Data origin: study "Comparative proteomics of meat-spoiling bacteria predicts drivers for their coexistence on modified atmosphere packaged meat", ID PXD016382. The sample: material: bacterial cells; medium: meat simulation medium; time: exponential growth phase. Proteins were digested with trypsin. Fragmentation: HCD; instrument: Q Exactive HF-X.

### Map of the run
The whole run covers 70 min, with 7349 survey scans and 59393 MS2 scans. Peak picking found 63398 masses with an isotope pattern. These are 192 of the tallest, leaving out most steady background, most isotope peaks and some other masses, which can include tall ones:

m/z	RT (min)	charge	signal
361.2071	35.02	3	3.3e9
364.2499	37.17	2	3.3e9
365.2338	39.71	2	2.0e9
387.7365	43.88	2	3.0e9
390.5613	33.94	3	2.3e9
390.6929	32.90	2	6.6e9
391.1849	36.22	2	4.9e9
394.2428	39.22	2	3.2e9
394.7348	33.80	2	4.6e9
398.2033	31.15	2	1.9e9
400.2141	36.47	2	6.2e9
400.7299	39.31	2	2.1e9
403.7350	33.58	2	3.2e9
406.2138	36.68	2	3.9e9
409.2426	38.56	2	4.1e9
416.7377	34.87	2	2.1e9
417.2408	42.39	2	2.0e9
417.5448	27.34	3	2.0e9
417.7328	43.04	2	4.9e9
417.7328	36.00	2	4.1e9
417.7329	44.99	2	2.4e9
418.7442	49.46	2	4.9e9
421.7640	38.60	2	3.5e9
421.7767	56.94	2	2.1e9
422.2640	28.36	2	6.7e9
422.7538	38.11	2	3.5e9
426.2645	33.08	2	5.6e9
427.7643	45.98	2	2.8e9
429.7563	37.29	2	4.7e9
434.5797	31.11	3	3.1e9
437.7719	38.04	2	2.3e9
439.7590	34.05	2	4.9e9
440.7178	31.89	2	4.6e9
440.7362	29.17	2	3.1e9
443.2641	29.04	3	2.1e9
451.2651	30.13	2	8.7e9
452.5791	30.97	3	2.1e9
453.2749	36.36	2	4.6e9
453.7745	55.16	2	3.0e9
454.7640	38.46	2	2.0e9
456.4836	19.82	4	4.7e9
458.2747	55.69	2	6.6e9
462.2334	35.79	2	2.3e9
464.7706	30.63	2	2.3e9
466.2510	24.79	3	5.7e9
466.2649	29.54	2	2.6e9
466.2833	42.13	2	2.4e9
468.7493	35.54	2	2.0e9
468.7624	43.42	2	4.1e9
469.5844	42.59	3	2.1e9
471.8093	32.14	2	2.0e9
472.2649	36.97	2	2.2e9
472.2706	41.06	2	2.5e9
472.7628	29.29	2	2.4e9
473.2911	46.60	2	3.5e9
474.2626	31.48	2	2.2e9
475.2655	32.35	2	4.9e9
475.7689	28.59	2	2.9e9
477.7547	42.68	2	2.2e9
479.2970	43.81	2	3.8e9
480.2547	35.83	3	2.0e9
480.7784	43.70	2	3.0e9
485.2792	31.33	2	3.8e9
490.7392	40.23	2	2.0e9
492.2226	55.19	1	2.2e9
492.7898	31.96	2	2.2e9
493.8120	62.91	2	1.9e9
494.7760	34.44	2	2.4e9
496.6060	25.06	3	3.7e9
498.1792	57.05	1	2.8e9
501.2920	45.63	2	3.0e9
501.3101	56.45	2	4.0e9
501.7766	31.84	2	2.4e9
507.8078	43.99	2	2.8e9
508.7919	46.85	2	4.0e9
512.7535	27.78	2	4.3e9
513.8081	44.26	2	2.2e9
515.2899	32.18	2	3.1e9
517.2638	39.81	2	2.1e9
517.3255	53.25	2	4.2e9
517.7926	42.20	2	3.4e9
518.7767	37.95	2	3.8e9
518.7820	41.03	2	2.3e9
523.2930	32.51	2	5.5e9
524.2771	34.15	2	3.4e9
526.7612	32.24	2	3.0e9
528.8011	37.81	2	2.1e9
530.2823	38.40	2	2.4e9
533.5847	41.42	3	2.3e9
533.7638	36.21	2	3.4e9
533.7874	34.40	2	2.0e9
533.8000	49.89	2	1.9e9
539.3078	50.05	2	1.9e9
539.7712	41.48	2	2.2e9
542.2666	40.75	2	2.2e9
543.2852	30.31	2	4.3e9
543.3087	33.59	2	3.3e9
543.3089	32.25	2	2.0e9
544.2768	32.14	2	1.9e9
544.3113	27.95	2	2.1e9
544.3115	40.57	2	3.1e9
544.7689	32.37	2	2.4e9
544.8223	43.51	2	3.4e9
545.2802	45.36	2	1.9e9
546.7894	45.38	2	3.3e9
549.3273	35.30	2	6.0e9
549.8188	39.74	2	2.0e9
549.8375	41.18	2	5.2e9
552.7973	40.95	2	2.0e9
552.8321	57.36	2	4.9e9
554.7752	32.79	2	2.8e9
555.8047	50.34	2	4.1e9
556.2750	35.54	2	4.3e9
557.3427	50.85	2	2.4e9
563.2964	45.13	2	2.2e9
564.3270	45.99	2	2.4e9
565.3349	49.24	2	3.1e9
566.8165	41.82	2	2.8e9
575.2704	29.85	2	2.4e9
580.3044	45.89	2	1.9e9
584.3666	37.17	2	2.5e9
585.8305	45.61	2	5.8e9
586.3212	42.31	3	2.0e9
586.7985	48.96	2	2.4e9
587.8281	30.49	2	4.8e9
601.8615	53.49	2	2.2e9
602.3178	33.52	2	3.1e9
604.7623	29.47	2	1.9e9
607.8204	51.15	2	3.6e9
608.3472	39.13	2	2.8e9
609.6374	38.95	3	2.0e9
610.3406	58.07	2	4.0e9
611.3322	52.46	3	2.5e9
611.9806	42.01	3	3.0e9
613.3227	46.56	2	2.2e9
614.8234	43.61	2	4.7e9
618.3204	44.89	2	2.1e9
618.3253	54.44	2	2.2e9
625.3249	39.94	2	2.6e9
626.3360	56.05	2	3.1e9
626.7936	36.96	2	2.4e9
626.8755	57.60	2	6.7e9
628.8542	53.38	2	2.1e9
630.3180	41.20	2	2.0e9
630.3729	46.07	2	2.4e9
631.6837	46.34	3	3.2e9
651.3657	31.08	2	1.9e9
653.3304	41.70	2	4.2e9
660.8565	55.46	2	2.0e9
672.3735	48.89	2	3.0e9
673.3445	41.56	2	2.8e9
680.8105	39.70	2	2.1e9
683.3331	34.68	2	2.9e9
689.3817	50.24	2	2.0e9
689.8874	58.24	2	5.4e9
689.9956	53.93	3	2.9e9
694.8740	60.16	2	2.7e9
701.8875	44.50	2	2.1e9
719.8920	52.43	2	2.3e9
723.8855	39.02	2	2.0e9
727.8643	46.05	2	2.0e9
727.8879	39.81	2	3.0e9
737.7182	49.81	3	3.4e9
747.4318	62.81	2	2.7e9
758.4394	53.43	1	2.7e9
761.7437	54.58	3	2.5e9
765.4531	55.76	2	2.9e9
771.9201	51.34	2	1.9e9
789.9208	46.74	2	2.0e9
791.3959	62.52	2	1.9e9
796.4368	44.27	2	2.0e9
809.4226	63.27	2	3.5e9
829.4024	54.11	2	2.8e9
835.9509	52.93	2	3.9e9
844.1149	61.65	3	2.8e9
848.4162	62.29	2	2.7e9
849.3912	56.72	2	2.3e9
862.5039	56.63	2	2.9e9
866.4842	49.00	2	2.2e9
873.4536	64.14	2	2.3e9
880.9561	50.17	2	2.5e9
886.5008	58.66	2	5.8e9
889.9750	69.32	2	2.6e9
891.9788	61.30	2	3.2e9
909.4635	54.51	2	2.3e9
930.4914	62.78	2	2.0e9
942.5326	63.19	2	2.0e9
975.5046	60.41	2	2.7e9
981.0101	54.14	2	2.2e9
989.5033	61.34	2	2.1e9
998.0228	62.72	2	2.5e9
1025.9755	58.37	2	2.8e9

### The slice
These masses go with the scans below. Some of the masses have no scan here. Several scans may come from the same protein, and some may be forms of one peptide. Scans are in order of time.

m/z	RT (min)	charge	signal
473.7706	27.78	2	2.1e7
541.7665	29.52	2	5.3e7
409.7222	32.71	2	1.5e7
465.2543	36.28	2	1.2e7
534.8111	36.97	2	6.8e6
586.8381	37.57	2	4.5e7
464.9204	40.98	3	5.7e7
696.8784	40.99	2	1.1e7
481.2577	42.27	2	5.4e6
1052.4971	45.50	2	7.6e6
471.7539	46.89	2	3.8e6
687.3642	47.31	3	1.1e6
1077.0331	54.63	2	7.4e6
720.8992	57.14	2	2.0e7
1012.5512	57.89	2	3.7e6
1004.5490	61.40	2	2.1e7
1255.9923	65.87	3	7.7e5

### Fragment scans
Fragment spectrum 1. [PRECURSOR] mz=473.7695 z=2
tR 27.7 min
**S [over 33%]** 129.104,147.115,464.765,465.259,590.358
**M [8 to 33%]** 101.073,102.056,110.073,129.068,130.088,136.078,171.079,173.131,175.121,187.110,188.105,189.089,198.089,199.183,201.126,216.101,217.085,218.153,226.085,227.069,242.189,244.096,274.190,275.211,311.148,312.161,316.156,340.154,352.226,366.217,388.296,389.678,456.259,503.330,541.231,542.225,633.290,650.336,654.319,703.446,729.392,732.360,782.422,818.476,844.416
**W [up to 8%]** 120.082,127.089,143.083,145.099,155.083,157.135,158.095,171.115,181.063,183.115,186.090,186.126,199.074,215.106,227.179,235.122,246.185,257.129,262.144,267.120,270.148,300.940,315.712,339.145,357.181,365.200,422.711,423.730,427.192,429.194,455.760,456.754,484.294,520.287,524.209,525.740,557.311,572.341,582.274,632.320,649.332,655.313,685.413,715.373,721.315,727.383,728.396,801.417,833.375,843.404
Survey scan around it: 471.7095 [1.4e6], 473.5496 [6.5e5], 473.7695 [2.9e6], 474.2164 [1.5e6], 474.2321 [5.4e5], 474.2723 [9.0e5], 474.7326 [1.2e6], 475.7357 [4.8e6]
Putative IDs:
#1 QDLSDLKK (near certain, 99%)
Source protein: GTPase HflX (hflX, A0A9Q3XSJ8)
Peaks accounted for:
465.259: precursor-NH3++
129.104: y1-H2O
464.765: precursor-H2O++
147.115: y1
590.358: y5
130.088: y1-NH3
388.296: y3
541.231: b5-H2O
703.446: y6
275.211: y2
352.226: y6++
340.154: b3-NH3
173.131: internal LS-CO
503.330: y4
101.073: a1
244.096: b2
818.476: y7
227.069: b2-NH3
216.101: a2
242.189: internal LK
654.319: b6-H2O
226.085: b2-H2O
782.422: b7-H2O
201.126: internal LS
316.156: internal DLS
357.181: b3
427.192: b4-NH3
183.115: internal LS-H2O

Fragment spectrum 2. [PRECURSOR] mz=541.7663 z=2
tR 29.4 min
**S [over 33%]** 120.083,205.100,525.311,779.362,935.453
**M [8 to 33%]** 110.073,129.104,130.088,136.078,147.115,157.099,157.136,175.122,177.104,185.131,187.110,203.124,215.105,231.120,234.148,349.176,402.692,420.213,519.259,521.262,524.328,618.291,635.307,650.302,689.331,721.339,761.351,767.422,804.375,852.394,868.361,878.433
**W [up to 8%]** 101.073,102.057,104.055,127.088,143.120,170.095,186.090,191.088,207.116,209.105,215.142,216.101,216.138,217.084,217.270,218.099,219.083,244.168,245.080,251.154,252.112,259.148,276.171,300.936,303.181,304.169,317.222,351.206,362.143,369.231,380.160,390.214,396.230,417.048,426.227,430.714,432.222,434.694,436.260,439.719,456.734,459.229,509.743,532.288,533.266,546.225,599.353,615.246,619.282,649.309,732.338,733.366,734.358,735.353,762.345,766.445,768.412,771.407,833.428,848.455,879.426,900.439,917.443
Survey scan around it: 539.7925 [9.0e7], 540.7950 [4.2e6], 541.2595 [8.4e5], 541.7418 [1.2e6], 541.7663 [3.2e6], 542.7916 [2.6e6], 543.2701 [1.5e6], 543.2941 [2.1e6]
Putative IDs:
#1 FGVGSNTADSK (near certain, 99%)
Source protein: GTPase HflX (hflX, A0A9Q3XSJ8)
Peaks accounted for:
779.362: y8
120.083: imm. F
205.100: b2
935.453: y10
129.104: y1-H2O
234.148: y2
878.433: y9
177.104: a2
147.115: y1
349.176: y3
521.262: y5
130.088: y1-NH3
761.351: y8-H2O
157.099: internal GV
420.213: y4
635.307: y6
304.169: b3
430.714: y9-H2O++
439.719: y9++
276.171: a3
216.101: internal NT
216.138: y2-H2O
459.229: y10-H2O++
734.358: b8
917.443: y10-H2O
Probable second peptide in the scan: MVYAADEQR [z=2] - y1 175.122, b2 231.120, y2 303.181, y3 432.222, y5 618.291, y6 689.331, y7 852.394

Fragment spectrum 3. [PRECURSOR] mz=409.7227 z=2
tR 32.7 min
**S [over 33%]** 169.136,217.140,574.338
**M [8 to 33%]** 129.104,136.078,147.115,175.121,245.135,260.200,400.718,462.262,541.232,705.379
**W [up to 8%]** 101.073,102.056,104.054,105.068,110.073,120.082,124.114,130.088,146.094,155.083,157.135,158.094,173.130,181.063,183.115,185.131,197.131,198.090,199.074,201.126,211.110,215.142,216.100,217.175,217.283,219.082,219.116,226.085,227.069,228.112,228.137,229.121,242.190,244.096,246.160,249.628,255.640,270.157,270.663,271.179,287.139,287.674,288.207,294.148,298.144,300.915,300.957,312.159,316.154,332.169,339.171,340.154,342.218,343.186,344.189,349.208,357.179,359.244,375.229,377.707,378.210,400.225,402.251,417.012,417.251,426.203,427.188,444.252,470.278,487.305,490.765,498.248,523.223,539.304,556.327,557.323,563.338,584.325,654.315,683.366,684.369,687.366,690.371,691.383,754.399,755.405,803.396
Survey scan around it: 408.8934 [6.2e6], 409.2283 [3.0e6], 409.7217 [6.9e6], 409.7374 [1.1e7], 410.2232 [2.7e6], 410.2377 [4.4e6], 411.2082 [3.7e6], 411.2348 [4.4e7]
Relative to scan 1, this peptide measures about 128.09 Da lighter. Recurring here: that scan's b2, b3 and y1. Shifted by that mass: that scan's y3 to 260.200 (y2 here), y4 to 375.229 (y3 here), y5 to 462.262 (y4 here), y7 to 690.371 (y6 here).
Putative IDs:
#1 QDLSDLK (near certain, 99%)
Source protein: GTPase HflX (hflX, A0A9Q3XSJ8)
Peaks accounted for:
260.200: y2
462.262: y4
147.115: y1
129.104: y1-H2O
541.232: b5-H2O
400.718: precursor-H2O++
130.088: y1-NH3
375.229: y3
101.073: a1
216.100: a2
244.096: b2
227.069: b2-NH3
226.085: b2-H2O
690.371: y6
242.190: y2-H2O
340.154: b3-NH3
316.154: internal DLS
339.171: b3-H2O
426.203: b4-H2O
298.144: internal DLS-H2O
357.179: b3
654.315: b6-H2O
427.188: b4-NH3
444.252: y4-H2O

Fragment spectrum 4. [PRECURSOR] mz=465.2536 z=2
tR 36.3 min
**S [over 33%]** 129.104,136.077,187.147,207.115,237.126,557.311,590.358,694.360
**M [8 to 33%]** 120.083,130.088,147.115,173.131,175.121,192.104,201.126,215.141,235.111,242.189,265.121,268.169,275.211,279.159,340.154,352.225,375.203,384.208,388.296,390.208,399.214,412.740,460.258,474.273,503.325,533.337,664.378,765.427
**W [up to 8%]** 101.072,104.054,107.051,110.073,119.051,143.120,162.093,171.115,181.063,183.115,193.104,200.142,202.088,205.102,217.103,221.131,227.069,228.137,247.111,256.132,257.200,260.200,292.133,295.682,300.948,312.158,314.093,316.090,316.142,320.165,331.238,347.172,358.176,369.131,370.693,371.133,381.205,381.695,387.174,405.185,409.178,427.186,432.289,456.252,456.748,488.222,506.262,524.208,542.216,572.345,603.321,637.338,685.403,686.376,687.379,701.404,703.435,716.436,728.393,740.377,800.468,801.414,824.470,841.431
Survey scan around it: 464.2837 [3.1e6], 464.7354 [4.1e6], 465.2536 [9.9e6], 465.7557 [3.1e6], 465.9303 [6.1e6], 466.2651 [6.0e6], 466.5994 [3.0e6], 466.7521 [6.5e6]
Relative to scan 1, the neutral mass is about 17.03 Da lighter. The peaks in common include that scan's y1, y2, y3, y4, y5 and y6++. Shifted by that mass: scan 1's b2 to 227.069, b3 to 340.154.
Putative IDs:
#1 [Gln->pyro-Glu]-QDLSDLKK (very likely, 90%)
Source protein: GTPase HflX (hflX, A0A9Q3XSJ8)
Peaks accounted for:
129.104: y1-H2O
590.358: y5
147.115: y1
130.088: y1-NH3
503.325: y4
388.296: y3
340.154: b3
352.225: y6++
275.211: y2
456.252: precursor-H2O++
312.158: a3
800.468: y7-H2O
427.186: b4
524.208: b5-H2O
227.069: b2
542.216: b5
295.682: y5++
101.072: imm. Q
409.178: b4-H2O
257.200: y2-H2O
572.345: y5-H2O
Probable second peptide in the scan: SFGYVAER [z=2] - y1 175.121, b2 235.111, b3 292.133, y3 375.203, y4 474.273, y5 637.338, y6 694.360, y7 841.431

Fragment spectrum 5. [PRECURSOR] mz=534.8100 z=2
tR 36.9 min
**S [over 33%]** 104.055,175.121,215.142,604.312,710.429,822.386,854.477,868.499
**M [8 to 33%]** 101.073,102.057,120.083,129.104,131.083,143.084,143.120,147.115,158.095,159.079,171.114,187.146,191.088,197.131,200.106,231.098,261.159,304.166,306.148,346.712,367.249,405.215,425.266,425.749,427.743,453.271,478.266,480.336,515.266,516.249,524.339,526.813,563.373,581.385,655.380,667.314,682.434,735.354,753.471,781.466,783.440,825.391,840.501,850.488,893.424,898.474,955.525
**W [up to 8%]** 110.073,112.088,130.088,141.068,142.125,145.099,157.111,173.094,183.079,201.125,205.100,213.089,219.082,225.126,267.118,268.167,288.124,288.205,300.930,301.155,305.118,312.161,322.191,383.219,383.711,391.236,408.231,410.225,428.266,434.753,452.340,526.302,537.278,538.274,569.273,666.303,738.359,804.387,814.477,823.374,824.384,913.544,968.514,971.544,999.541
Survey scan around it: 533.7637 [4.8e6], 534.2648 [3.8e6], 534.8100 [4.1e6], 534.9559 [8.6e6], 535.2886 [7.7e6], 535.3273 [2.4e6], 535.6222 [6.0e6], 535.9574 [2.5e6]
Putative IDs:
#1 ITAQMVHIR (near certain, 99%)
Source protein: GTPase HflX (hflX, A0A9Q3XSJ8)
Peaks accounted for:
175.121: y1
215.142: b2
104.055: imm. M
854.477: y7
197.131: b2-H2O
655.380: y5
783.440: y6
187.146: a2
955.525: y8
425.266: y3
524.339: y4
478.266: y8++
427.743: y7++
101.073: imm. Q
158.095: y1-NH3
157.111: y1-H2O
383.711: y6-NH3++
112.088: imm. R-NH3
288.205: y2
268.167: b3-H2O
110.073: imm. H
301.155: internal TAQ
Probable second peptide in the scan: RPIITEASMAQTER [z=3] - y2 304.166, b3 367.249, y3 405.215, b4 480.336, b5 581.385, y5 604.312, b6 710.429, y6 735.354, b7 781.466, y7 822.386, b8 868.499, y8 893.424, b9 999.541

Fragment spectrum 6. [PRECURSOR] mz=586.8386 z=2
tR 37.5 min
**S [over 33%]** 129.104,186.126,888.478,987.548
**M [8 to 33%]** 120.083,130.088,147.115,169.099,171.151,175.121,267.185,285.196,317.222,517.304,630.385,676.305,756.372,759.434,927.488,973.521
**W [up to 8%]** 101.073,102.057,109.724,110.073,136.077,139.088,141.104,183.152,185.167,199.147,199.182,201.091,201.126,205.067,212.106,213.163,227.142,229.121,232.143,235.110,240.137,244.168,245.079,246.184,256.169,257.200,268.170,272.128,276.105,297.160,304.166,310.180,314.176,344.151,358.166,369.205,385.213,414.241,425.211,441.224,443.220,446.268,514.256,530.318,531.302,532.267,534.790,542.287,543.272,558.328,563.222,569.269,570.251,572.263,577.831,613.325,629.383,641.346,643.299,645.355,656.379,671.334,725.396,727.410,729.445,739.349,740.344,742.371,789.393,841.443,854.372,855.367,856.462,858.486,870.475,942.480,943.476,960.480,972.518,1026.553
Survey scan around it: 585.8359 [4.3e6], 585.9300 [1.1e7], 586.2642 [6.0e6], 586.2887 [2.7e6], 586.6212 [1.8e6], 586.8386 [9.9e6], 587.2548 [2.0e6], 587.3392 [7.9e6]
Putative IDs:
#1 GKVEELAEAVK (near certain, 99%)
Source protein: GTPase HflX (hflX, A0A9Q3XSJ8)
Peaks accounted for:
129.104: y1-H2O
186.126: b2
987.548: y9
888.478: y8
285.196: b3
147.115: y1
630.385: y6
759.434: y7
267.185: b3-H2O
517.304: y5
317.222: y3
130.088: y1-NH3
169.099: b2-NH3
927.488: b9
443.220: internal EELA
246.184: y2
414.241: b4
229.121: internal VE
446.268: y4
314.176: internal ELA
201.126: internal VE-CO
1026.553: b10
870.475: y8-H2O
558.328: y10++
257.200: a3
577.831: precursor-H2O++
727.410: b7
102.057: imm. E
385.213: internal LAEA
358.166: internal VEE
268.170: b3-NH3
272.128: internal AEA
201.091: internal AE
Probable second peptide in the scan: M[Oxidation]GADFQM[Oxidation]SVDSIHER [z=3] - y1 175.121, b2 205.067, b3 276.105, y2 304.166, y3 441.224, y5 641.346, y6 756.372, y8 942.480

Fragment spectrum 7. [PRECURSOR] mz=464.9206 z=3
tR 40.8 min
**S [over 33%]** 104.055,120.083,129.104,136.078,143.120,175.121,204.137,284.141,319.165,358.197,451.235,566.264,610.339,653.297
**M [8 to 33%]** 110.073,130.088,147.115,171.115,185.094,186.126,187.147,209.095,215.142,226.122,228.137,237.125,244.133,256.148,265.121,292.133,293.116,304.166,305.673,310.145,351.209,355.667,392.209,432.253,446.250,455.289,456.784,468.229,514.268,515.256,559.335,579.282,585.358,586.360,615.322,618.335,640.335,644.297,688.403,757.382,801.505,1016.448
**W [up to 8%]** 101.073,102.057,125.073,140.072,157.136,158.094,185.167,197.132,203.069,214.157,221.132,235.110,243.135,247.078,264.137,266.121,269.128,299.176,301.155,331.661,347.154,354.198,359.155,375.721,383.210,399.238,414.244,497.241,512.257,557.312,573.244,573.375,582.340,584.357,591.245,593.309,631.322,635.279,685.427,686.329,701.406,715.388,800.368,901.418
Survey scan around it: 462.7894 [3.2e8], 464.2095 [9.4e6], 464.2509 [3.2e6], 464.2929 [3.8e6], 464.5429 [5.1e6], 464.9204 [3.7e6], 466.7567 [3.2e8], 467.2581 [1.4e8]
Putative IDs:
#1 LERPNPATYFGK (near certain, 99%)
Source protein: GTPase HflX (hflX, A0A9Q3XSJ8)
Peaks accounted for:
120.083: imm. F
129.104: y1-H2O
610.339: b5
204.137: y2
136.078: imm. Y
615.322: y5
351.209: y3
147.115: y1
514.268: y4
130.088: y1-NH3
215.142: a2
305.673: b5++
186.126: y2-H2O
640.335: y11++
392.209: y7++
383.210: y7-H2O++
243.135: b2
399.238: b3
631.322: y11-H2O++
354.198: b6++
102.057: imm. E
497.241: y4-NH3
593.309: b5-NH3
582.340: a5
Probable second peptide in the scan: MDKDTFSDFER [z=3] - y1 175.121, b2 247.078, y2 304.166, y3 451.235, y4 566.264, y5 653.297, y6 800.368, y7 901.418, y8 1016.448

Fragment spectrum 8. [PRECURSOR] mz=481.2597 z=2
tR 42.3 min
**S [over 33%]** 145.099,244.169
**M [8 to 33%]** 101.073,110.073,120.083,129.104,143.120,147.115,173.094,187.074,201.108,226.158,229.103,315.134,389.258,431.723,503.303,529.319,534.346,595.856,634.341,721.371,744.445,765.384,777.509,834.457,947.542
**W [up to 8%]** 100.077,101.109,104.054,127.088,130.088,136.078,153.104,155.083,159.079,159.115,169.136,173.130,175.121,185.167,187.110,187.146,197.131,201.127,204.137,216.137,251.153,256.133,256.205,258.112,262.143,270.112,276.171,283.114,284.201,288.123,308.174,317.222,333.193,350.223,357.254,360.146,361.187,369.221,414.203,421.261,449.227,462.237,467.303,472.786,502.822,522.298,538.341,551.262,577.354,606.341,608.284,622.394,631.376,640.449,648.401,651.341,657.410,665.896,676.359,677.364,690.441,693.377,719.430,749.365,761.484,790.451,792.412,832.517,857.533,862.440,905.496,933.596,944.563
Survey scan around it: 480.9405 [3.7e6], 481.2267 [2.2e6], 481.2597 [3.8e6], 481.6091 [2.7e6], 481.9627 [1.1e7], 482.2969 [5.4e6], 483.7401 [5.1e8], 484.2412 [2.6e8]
Putative IDs:
#1 VPENLDFK (long shot, 35%)
#2 something else (likely, 65%)
Source protein: Gram-positive cocci surface proteins LPxTG domain-containing protein (CKN69_10130, A0A7Z8G480, Carnobacterium divergens), if the peptide is right
Peaks accounted for:
129.104: y1-H2O
431.723: y7++
765.384: y6
147.115: y1
120.083: imm. F
169.136: a2
862.440: y7
130.088: y1-NH3
197.131: b2
101.109: imm. K
522.298: y4
276.171: y2-H2O
Probable second peptide in the scan: LSSVLSISKPAVSR [z=3] - y1 175.121, b2 201.127, y5 529.319, y6 657.410, y7 744.445, y8 857.533, y9 944.563

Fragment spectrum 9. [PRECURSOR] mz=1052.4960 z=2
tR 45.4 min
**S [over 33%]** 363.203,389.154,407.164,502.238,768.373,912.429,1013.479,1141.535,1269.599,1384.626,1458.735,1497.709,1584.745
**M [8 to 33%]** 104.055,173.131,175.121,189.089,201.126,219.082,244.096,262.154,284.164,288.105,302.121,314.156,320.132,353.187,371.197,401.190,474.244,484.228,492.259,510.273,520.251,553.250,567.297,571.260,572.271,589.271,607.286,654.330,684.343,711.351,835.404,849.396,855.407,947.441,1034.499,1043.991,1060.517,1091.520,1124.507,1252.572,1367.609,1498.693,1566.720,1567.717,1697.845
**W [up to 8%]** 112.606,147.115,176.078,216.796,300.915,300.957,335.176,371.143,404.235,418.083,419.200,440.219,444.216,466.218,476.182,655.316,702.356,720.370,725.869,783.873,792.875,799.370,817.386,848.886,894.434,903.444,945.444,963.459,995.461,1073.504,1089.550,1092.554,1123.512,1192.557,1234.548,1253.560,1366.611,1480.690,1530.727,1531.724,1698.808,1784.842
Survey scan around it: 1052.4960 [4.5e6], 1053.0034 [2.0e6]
Putative IDs:
#1 TSMSISLDQQTGSGGSGFTSR (near certain, 99%)
Source protein: GTPase HflX (hflX, A0A9Q3XSJ8)
Peaks accounted for:
1013.479: y11
1584.745: y16
912.429: y10
1384.626: y14
389.154: b4-H2O
1141.535: y12
768.373: y8
1269.599: y13
502.238: b5-H2O
407.164: b4
1497.709: y15
363.203: y3
855.407: y9
567.297: y5
104.055: imm. M
262.154: y2
711.351: y7
1252.572: y13-NH3
175.121: y1
302.121: b3-H2O
654.330: y6
589.271: b6-H2O
189.089: b2
520.251: b5
492.259: y4-H2O
607.286: b6
1567.717: y16-NH3
1697.845: y17
1367.609: y14-NH3
1124.507: y12-NH3
835.404: b8
1091.520: b10
1566.720: y16-H2O
320.132: b3
219.082: internal SM
201.126: internal SI
173.131: internal SI-CO
510.273: y4
1043.991: precursor-NH3++
244.096: internal DQ
995.461: y11-H2O
702.356: b7-H2O
817.386: b8-H2O
419.200: internal SMSI
945.444: b9-H2O
792.875: y16++
1480.690: y15-NH3
1366.611: y14-H2O
783.873: y16-H2O++
963.459: b9
720.370: b7
444.216: internal SLDQ
1192.557: b11
1073.504: b10-H2O

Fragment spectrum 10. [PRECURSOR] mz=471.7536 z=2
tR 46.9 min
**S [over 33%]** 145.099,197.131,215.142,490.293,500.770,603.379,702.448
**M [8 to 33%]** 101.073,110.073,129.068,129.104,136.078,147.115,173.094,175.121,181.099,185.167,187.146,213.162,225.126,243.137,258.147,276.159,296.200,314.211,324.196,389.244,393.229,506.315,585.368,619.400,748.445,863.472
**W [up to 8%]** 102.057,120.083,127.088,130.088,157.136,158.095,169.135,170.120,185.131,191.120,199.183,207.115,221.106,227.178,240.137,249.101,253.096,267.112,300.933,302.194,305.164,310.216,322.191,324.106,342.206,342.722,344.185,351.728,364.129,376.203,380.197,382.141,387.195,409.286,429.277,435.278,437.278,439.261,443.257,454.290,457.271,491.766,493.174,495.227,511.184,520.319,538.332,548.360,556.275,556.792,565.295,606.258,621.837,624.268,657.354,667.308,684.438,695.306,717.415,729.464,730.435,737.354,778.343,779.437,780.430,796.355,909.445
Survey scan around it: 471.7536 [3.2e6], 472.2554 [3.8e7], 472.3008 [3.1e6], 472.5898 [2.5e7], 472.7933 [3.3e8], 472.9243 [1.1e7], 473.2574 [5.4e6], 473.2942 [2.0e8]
Putative IDs: no confident match

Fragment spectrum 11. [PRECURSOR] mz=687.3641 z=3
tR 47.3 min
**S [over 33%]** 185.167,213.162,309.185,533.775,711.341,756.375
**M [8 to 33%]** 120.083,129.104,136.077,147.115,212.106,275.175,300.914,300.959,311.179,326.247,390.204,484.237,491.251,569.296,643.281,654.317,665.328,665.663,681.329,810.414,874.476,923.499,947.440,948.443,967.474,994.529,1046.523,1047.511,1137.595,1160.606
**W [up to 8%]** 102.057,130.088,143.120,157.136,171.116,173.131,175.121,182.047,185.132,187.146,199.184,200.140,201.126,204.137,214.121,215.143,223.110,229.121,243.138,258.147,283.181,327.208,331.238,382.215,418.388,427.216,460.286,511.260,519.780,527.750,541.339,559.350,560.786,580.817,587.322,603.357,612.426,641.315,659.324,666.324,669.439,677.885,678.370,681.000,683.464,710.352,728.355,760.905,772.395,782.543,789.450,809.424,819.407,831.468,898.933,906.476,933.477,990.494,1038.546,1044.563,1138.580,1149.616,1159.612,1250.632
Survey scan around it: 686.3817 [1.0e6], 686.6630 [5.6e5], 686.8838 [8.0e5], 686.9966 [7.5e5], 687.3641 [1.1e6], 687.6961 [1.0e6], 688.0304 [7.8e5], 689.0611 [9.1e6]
Putative IDs:
#1 RQENDLPNVALVGYTN[Deamidated]AGK (near certain, 99%)
Source protein: GTPase HflX (hflX, A0A9Q3XSJ8)
Peaks accounted for:
756.375: b6
711.341: y7
533.775: b9++
967.474: b8
810.414: y8
923.499: y9
129.104: y1-H2O
136.077: imm. Y
643.281: b5
275.175: y3
1137.595: b10
569.296: b10++
390.204: y4
994.529: y10
147.115: y1
484.237: b8++
491.251: y5
654.317: y6
204.137: y2
906.476: y9-NH3
258.147: y3-NH3
130.088: y1-NH3
382.215: internal PNVA
560.786: b10-NH3++
102.057: imm. E
427.216: b7++

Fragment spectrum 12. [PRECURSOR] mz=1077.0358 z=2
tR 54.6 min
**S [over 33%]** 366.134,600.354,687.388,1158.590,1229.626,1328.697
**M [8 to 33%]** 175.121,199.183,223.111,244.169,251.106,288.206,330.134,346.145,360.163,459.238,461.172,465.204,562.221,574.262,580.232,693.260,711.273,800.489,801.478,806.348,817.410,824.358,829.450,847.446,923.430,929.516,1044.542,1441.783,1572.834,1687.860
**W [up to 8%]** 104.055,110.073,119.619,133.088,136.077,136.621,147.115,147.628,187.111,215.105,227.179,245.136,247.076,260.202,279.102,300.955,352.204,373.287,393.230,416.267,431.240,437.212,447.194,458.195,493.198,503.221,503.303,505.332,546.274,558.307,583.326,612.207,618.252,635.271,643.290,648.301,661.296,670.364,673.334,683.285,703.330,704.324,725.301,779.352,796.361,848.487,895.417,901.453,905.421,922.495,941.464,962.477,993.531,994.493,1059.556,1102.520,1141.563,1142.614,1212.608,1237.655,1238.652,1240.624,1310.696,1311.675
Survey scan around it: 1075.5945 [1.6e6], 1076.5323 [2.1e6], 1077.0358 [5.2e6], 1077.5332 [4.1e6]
Putative IDs:
#1 SYDVDMIVANDELSPSQIR with an M+1 precursor (near certain, 99%)
Source protein: GTPase HflX (hflX, A0A9Q3XSJ8)
Peaks accounted for:
1328.697: y12
1229.626: y11
600.354: y5
687.388: y6
366.134: b3
1158.590: y10
562.221: b5-H2O
711.273: b6
580.232: b5
929.516: y8
1441.783: y13
693.260: b6-H2O
1044.542: y9
175.121: y1
824.358: b7
223.111: a2
806.348: b7-H2O
360.163: internal DMI
251.106: b2
330.134: internal DVD
465.204: b4
461.172: internal DVDM
288.206: y2
1687.860: y15
346.145: internal VDM
1572.834: y14
923.430: b8
1311.675: y12-NH3
447.194: b4-H2O
247.076: internal DM
1212.608: y11-NH3
796.361: a7
136.077: imm. Y
187.111: internal DV-CO
215.105: internal DV
416.267: y3
493.198: internal YDVD
583.326: y5-NH3
279.102: internal YD
1141.563: y10-NH3
245.136: internal MI
503.303: y4
905.421: b8-H2O
670.364: y6-NH3
104.055: imm. M
1310.696: y12-H2O

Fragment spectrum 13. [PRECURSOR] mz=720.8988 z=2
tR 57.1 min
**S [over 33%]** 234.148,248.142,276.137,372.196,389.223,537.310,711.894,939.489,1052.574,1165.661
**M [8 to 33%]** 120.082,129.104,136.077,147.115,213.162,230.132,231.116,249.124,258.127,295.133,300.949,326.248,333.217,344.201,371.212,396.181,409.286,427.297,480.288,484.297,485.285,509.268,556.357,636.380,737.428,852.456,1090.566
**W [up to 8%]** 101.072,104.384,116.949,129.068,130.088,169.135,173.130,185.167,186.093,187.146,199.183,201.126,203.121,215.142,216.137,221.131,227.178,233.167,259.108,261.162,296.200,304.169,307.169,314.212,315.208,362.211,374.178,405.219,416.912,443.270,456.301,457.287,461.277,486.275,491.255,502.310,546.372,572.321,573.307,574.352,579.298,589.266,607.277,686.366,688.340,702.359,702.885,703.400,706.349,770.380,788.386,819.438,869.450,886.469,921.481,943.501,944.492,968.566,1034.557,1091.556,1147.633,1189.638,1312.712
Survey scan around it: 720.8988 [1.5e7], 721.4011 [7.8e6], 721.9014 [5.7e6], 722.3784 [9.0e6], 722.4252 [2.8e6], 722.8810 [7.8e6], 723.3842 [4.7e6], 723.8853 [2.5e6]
Putative IDs:
#1 QFLLSDTVGFVSK (near certain, 99%)
Source protein: GTPase HflX (hflX, A0A9Q3XSJ8)
Peaks accounted for:
939.489: y9
711.894: precursor-H2O++
248.142: a2
1052.574: y10
276.137: b2
389.223: b3
1165.661: y11
372.196: b3-NH3
234.148: y2
537.310: y5
852.456: y8
258.127: b2-H2O
371.212: b3-H2O
737.428: y7
120.082: imm. F
333.217: y3
147.115: y1
129.104: y1-H2O
636.380: y6
484.297: b4-H2O
1090.566: b10-H2O
480.288: y4
485.285: b4-NH3
943.501: b9-H2O
101.072: a1
259.108: b2-NH3
199.183: internal LL-CO
921.481: y9-H2O
201.126: internal LS
216.137: y2-H2O
261.162: internal FL
227.178: internal LL
314.212: internal LLS
1189.638: b11-H2O
944.492: b9-NH3
1091.556: b10-NH3
130.088: y1-NH3
1034.557: y10-H2O
296.200: internal LLS-H2O
304.169: internal VGF
233.167: internal FL-CO
405.219: internal TVGF
502.310: b4
788.386: b7-NH3
173.130: internal LS-CO
315.208: y3-H2O

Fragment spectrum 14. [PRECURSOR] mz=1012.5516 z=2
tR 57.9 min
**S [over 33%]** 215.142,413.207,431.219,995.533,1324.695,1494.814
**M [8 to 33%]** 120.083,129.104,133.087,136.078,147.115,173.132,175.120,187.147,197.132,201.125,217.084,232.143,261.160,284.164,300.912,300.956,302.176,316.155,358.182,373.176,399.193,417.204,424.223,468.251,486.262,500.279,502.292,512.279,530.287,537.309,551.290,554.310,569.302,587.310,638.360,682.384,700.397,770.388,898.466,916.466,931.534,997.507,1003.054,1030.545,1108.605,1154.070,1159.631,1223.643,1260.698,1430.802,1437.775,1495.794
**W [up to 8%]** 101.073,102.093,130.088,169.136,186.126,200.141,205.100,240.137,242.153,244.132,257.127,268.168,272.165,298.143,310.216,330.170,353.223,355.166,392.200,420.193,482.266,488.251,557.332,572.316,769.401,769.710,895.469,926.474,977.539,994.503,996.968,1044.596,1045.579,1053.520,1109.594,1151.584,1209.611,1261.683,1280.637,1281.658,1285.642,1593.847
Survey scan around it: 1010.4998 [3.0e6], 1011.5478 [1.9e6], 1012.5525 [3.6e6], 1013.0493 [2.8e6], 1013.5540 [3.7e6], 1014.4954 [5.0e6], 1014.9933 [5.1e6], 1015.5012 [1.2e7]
Putative IDs:
#1 TLSEVGITDIPM[Oxidation]ITIYNK (near certain, 99%)
Source protein: GTPase HflX (hflX, A0A9Q3XSJ8)
Peaks accounted for:
995.533: y8
1324.695: y11
1494.814: y13
413.207: b4-H2O
215.142: b2
431.219: b4
136.078: imm. Y
424.223: y3
931.534: y8-CH4SO
638.360: y5
187.147: a2
569.302: b6-H2O
261.160: y2
217.084: internal SE
512.279: b5-H2O
1108.605: y9
1260.698: y11-CH4SO
1430.802: y13-CH4SO
1223.643: y10
316.155: internal SEV
587.310: b6
147.115: y1
197.132: b2-H2O
537.309: y4
1437.775: y12
700.397: b7
129.104: y1-H2O
530.287: b5
302.176: b3
682.384: b7-H2O
173.132: internal LS-CO
373.176: internal SEVG
201.125: internal LS
502.292: a5
284.164: b3-H2O
916.466: b9
358.182: internal IPM[Oxidation]
898.466: y7
1593.847: y14
298.143: internal SEV-H2O
572.316: internal PM[Oxidation]ITI
244.132: y2-NH3
330.170: internal LSE
272.165: internal GIT
977.539: y8-H2O
130.088: y1-NH3

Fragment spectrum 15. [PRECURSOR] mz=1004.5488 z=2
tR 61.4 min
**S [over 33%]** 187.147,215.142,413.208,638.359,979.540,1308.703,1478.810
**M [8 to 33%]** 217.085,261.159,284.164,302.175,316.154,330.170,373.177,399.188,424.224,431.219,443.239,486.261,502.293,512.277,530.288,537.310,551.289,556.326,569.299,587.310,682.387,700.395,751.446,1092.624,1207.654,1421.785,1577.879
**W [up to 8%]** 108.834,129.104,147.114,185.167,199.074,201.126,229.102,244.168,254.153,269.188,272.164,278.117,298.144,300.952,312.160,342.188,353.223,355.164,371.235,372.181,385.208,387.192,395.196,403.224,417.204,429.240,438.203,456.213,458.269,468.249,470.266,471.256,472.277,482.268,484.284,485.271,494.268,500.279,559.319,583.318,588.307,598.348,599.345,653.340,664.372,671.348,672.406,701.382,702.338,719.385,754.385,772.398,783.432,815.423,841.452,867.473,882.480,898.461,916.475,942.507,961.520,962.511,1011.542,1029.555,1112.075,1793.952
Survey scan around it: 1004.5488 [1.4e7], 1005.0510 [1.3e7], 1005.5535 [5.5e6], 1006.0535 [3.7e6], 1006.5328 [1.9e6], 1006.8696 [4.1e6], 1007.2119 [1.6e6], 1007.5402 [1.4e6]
Relative to scan 14, the neutral mass is about 16.01 Da lighter. Recurring here: that scan's b6, b7, b9, y1, y2, y3, y4 and y5. Moved by the same mass: that scan's y7 to 882.480, y8 to 979.540, y9 to 1092.624, y10 to 1207.654, y11 to 1308.703.
Putative IDs:
#1 TLSEVGITDIPMITIYNK (near certain, 99%)
Source protein: GTPase HflX (hflX, A0A9Q3XSJ8)
Peaks accounted for:
979.540: y8
1308.703: y11
1478.810: y13
215.142: b2
187.147: a2
413.208: b4-H2O
638.359: y5
431.219: b4
424.224: y3
569.299: b6-H2O
217.085: internal SE
1207.654: y10
1092.624: y9
316.154: internal SEV
512.277: b5-H2O
537.310: y4
587.310: b6
530.288: b5
302.175: b3
1421.785: y12
261.159: y2
284.164: b3-H2O
1577.879: y14
502.293: a5
373.177: internal SEVG
682.387: b7-H2O
700.395: b7
751.446: y6
330.170: internal LSE
556.326: internal PMITI
443.239: internal PMIT
342.188: internal IPM
719.385: internal PMITIY
916.475: b9
387.192: internal GITD
312.160: internal LSE-H2O
129.104: y1-H2O
898.461: b9-H2O
962.511: y8-NH3
201.126: internal LS
1011.542: b10-H2O
429.240: internal LSEV
371.235: internal VGIT
403.224: a4
147.114: y1
199.074: internal SE-H2O
298.144: internal SEV-H2O
559.319: a6
882.480: y7
229.102: internal PM
1029.555: b10
272.164: internal GIT
278.117: internal YN
254.153: internal GIT-H2O
783.432: b8-H2O
1793.952: y16

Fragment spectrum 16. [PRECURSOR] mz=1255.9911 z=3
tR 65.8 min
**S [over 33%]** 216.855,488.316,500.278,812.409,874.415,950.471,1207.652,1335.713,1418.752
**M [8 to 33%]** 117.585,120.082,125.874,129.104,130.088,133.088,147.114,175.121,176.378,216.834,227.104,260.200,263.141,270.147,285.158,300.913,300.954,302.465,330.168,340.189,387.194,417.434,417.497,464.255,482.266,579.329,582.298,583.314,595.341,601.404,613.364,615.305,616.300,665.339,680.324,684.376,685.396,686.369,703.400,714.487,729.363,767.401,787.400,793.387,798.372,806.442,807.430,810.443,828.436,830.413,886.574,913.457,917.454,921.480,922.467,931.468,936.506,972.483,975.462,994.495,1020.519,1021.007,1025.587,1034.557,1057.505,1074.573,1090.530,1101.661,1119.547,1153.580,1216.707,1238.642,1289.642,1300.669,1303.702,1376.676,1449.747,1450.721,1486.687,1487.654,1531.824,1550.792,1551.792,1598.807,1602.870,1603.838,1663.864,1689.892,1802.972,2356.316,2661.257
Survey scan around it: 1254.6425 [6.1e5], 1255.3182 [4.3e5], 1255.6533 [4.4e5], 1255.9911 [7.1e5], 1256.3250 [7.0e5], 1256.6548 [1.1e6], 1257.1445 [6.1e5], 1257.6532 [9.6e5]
Putative IDs:
#1 ADRTELTYPELSGENAITISALDSDSQTALIDLIK with an M+2 precursor (likely, 80%)
#2 ADRTELTYPELSGEN[Deamidated]AITISALDSDSQTALIDLIK with an M+1 precursor (long shot, 15%)
Deamidation and a 13C precursor both add about 1 Da.
Source protein: GTPase HflX (hflX, A0A9Q3XSJ8)
Peaks accounted for (best match):
950.471: b8
488.316: y4
1418.752: y13
874.415: b16++
1602.870: y15
1531.824: y14
787.400: b7
922.467: a8
1303.702: y12
147.114: y1
886.574: y8
1289.642: b11
1689.892: y16
1101.661: y10
260.200: y2
387.194: internal ELSG
129.104: y1-H2O
330.168: internal ELS
601.404: y5
972.483: b18-H2O++
1376.676: b12
1216.707: y11
714.487: y6
1802.972: y17
680.324: b12-NH3++
130.088: y1-NH3
340.189: internal PEL

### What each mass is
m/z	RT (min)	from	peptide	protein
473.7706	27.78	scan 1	QDLSDLKK	hflX
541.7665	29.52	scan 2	FGVGSNTADSK	hflX
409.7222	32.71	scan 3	QDLSDLK	hflX
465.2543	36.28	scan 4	[Gln->pyro-Glu]-QDLSDLKK	hflX
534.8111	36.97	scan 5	ITAQMVHIR	hflX
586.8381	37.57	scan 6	GKVEELAEAVK	hflX
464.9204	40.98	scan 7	LERPNPATYFGK	hflX
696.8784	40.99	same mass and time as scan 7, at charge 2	LERPNPATYFGK	hflX
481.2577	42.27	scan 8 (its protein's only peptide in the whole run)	VPENLDFK (only a guess)	Gram-positive cocci surface proteins LPxTG domain-containing protein (A0A7Z8G480), if the peptide is right (rests on one peptide)
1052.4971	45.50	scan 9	TSMSISLDQQTGSGGSGFTSR	hflX
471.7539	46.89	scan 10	unassigned	-
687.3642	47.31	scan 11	RQENDLPNVALVGYTN[Deamidated]AGK	hflX
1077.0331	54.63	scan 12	SYDVDMIVANDELSPSQIR with an M+1 precursor	hflX
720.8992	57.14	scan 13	QFLLSDTVGFVSK	hflX
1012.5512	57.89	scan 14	TLSEVGITDIPM[Oxidation]ITIYNK	hflX
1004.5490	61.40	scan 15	TLSEVGITDIPMITIYNK	hflX
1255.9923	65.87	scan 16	ADRTELTYPELSGENAITISALDSDSQTALIDLIK with an M+2 precursor (uncertain)	hflX

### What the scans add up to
- Scans 1, 2, 3, 4, 5, 6, 7, 9, 11, 12, 13, 14, 15 and 16: 12 peptides of GTPase HflX (hflX, A0A9Q3XSJ8). These scans cover residues 52-93, 141-161, 175-191, 200-218, 229-239, 265-277 and 320-372 of its 432 residues.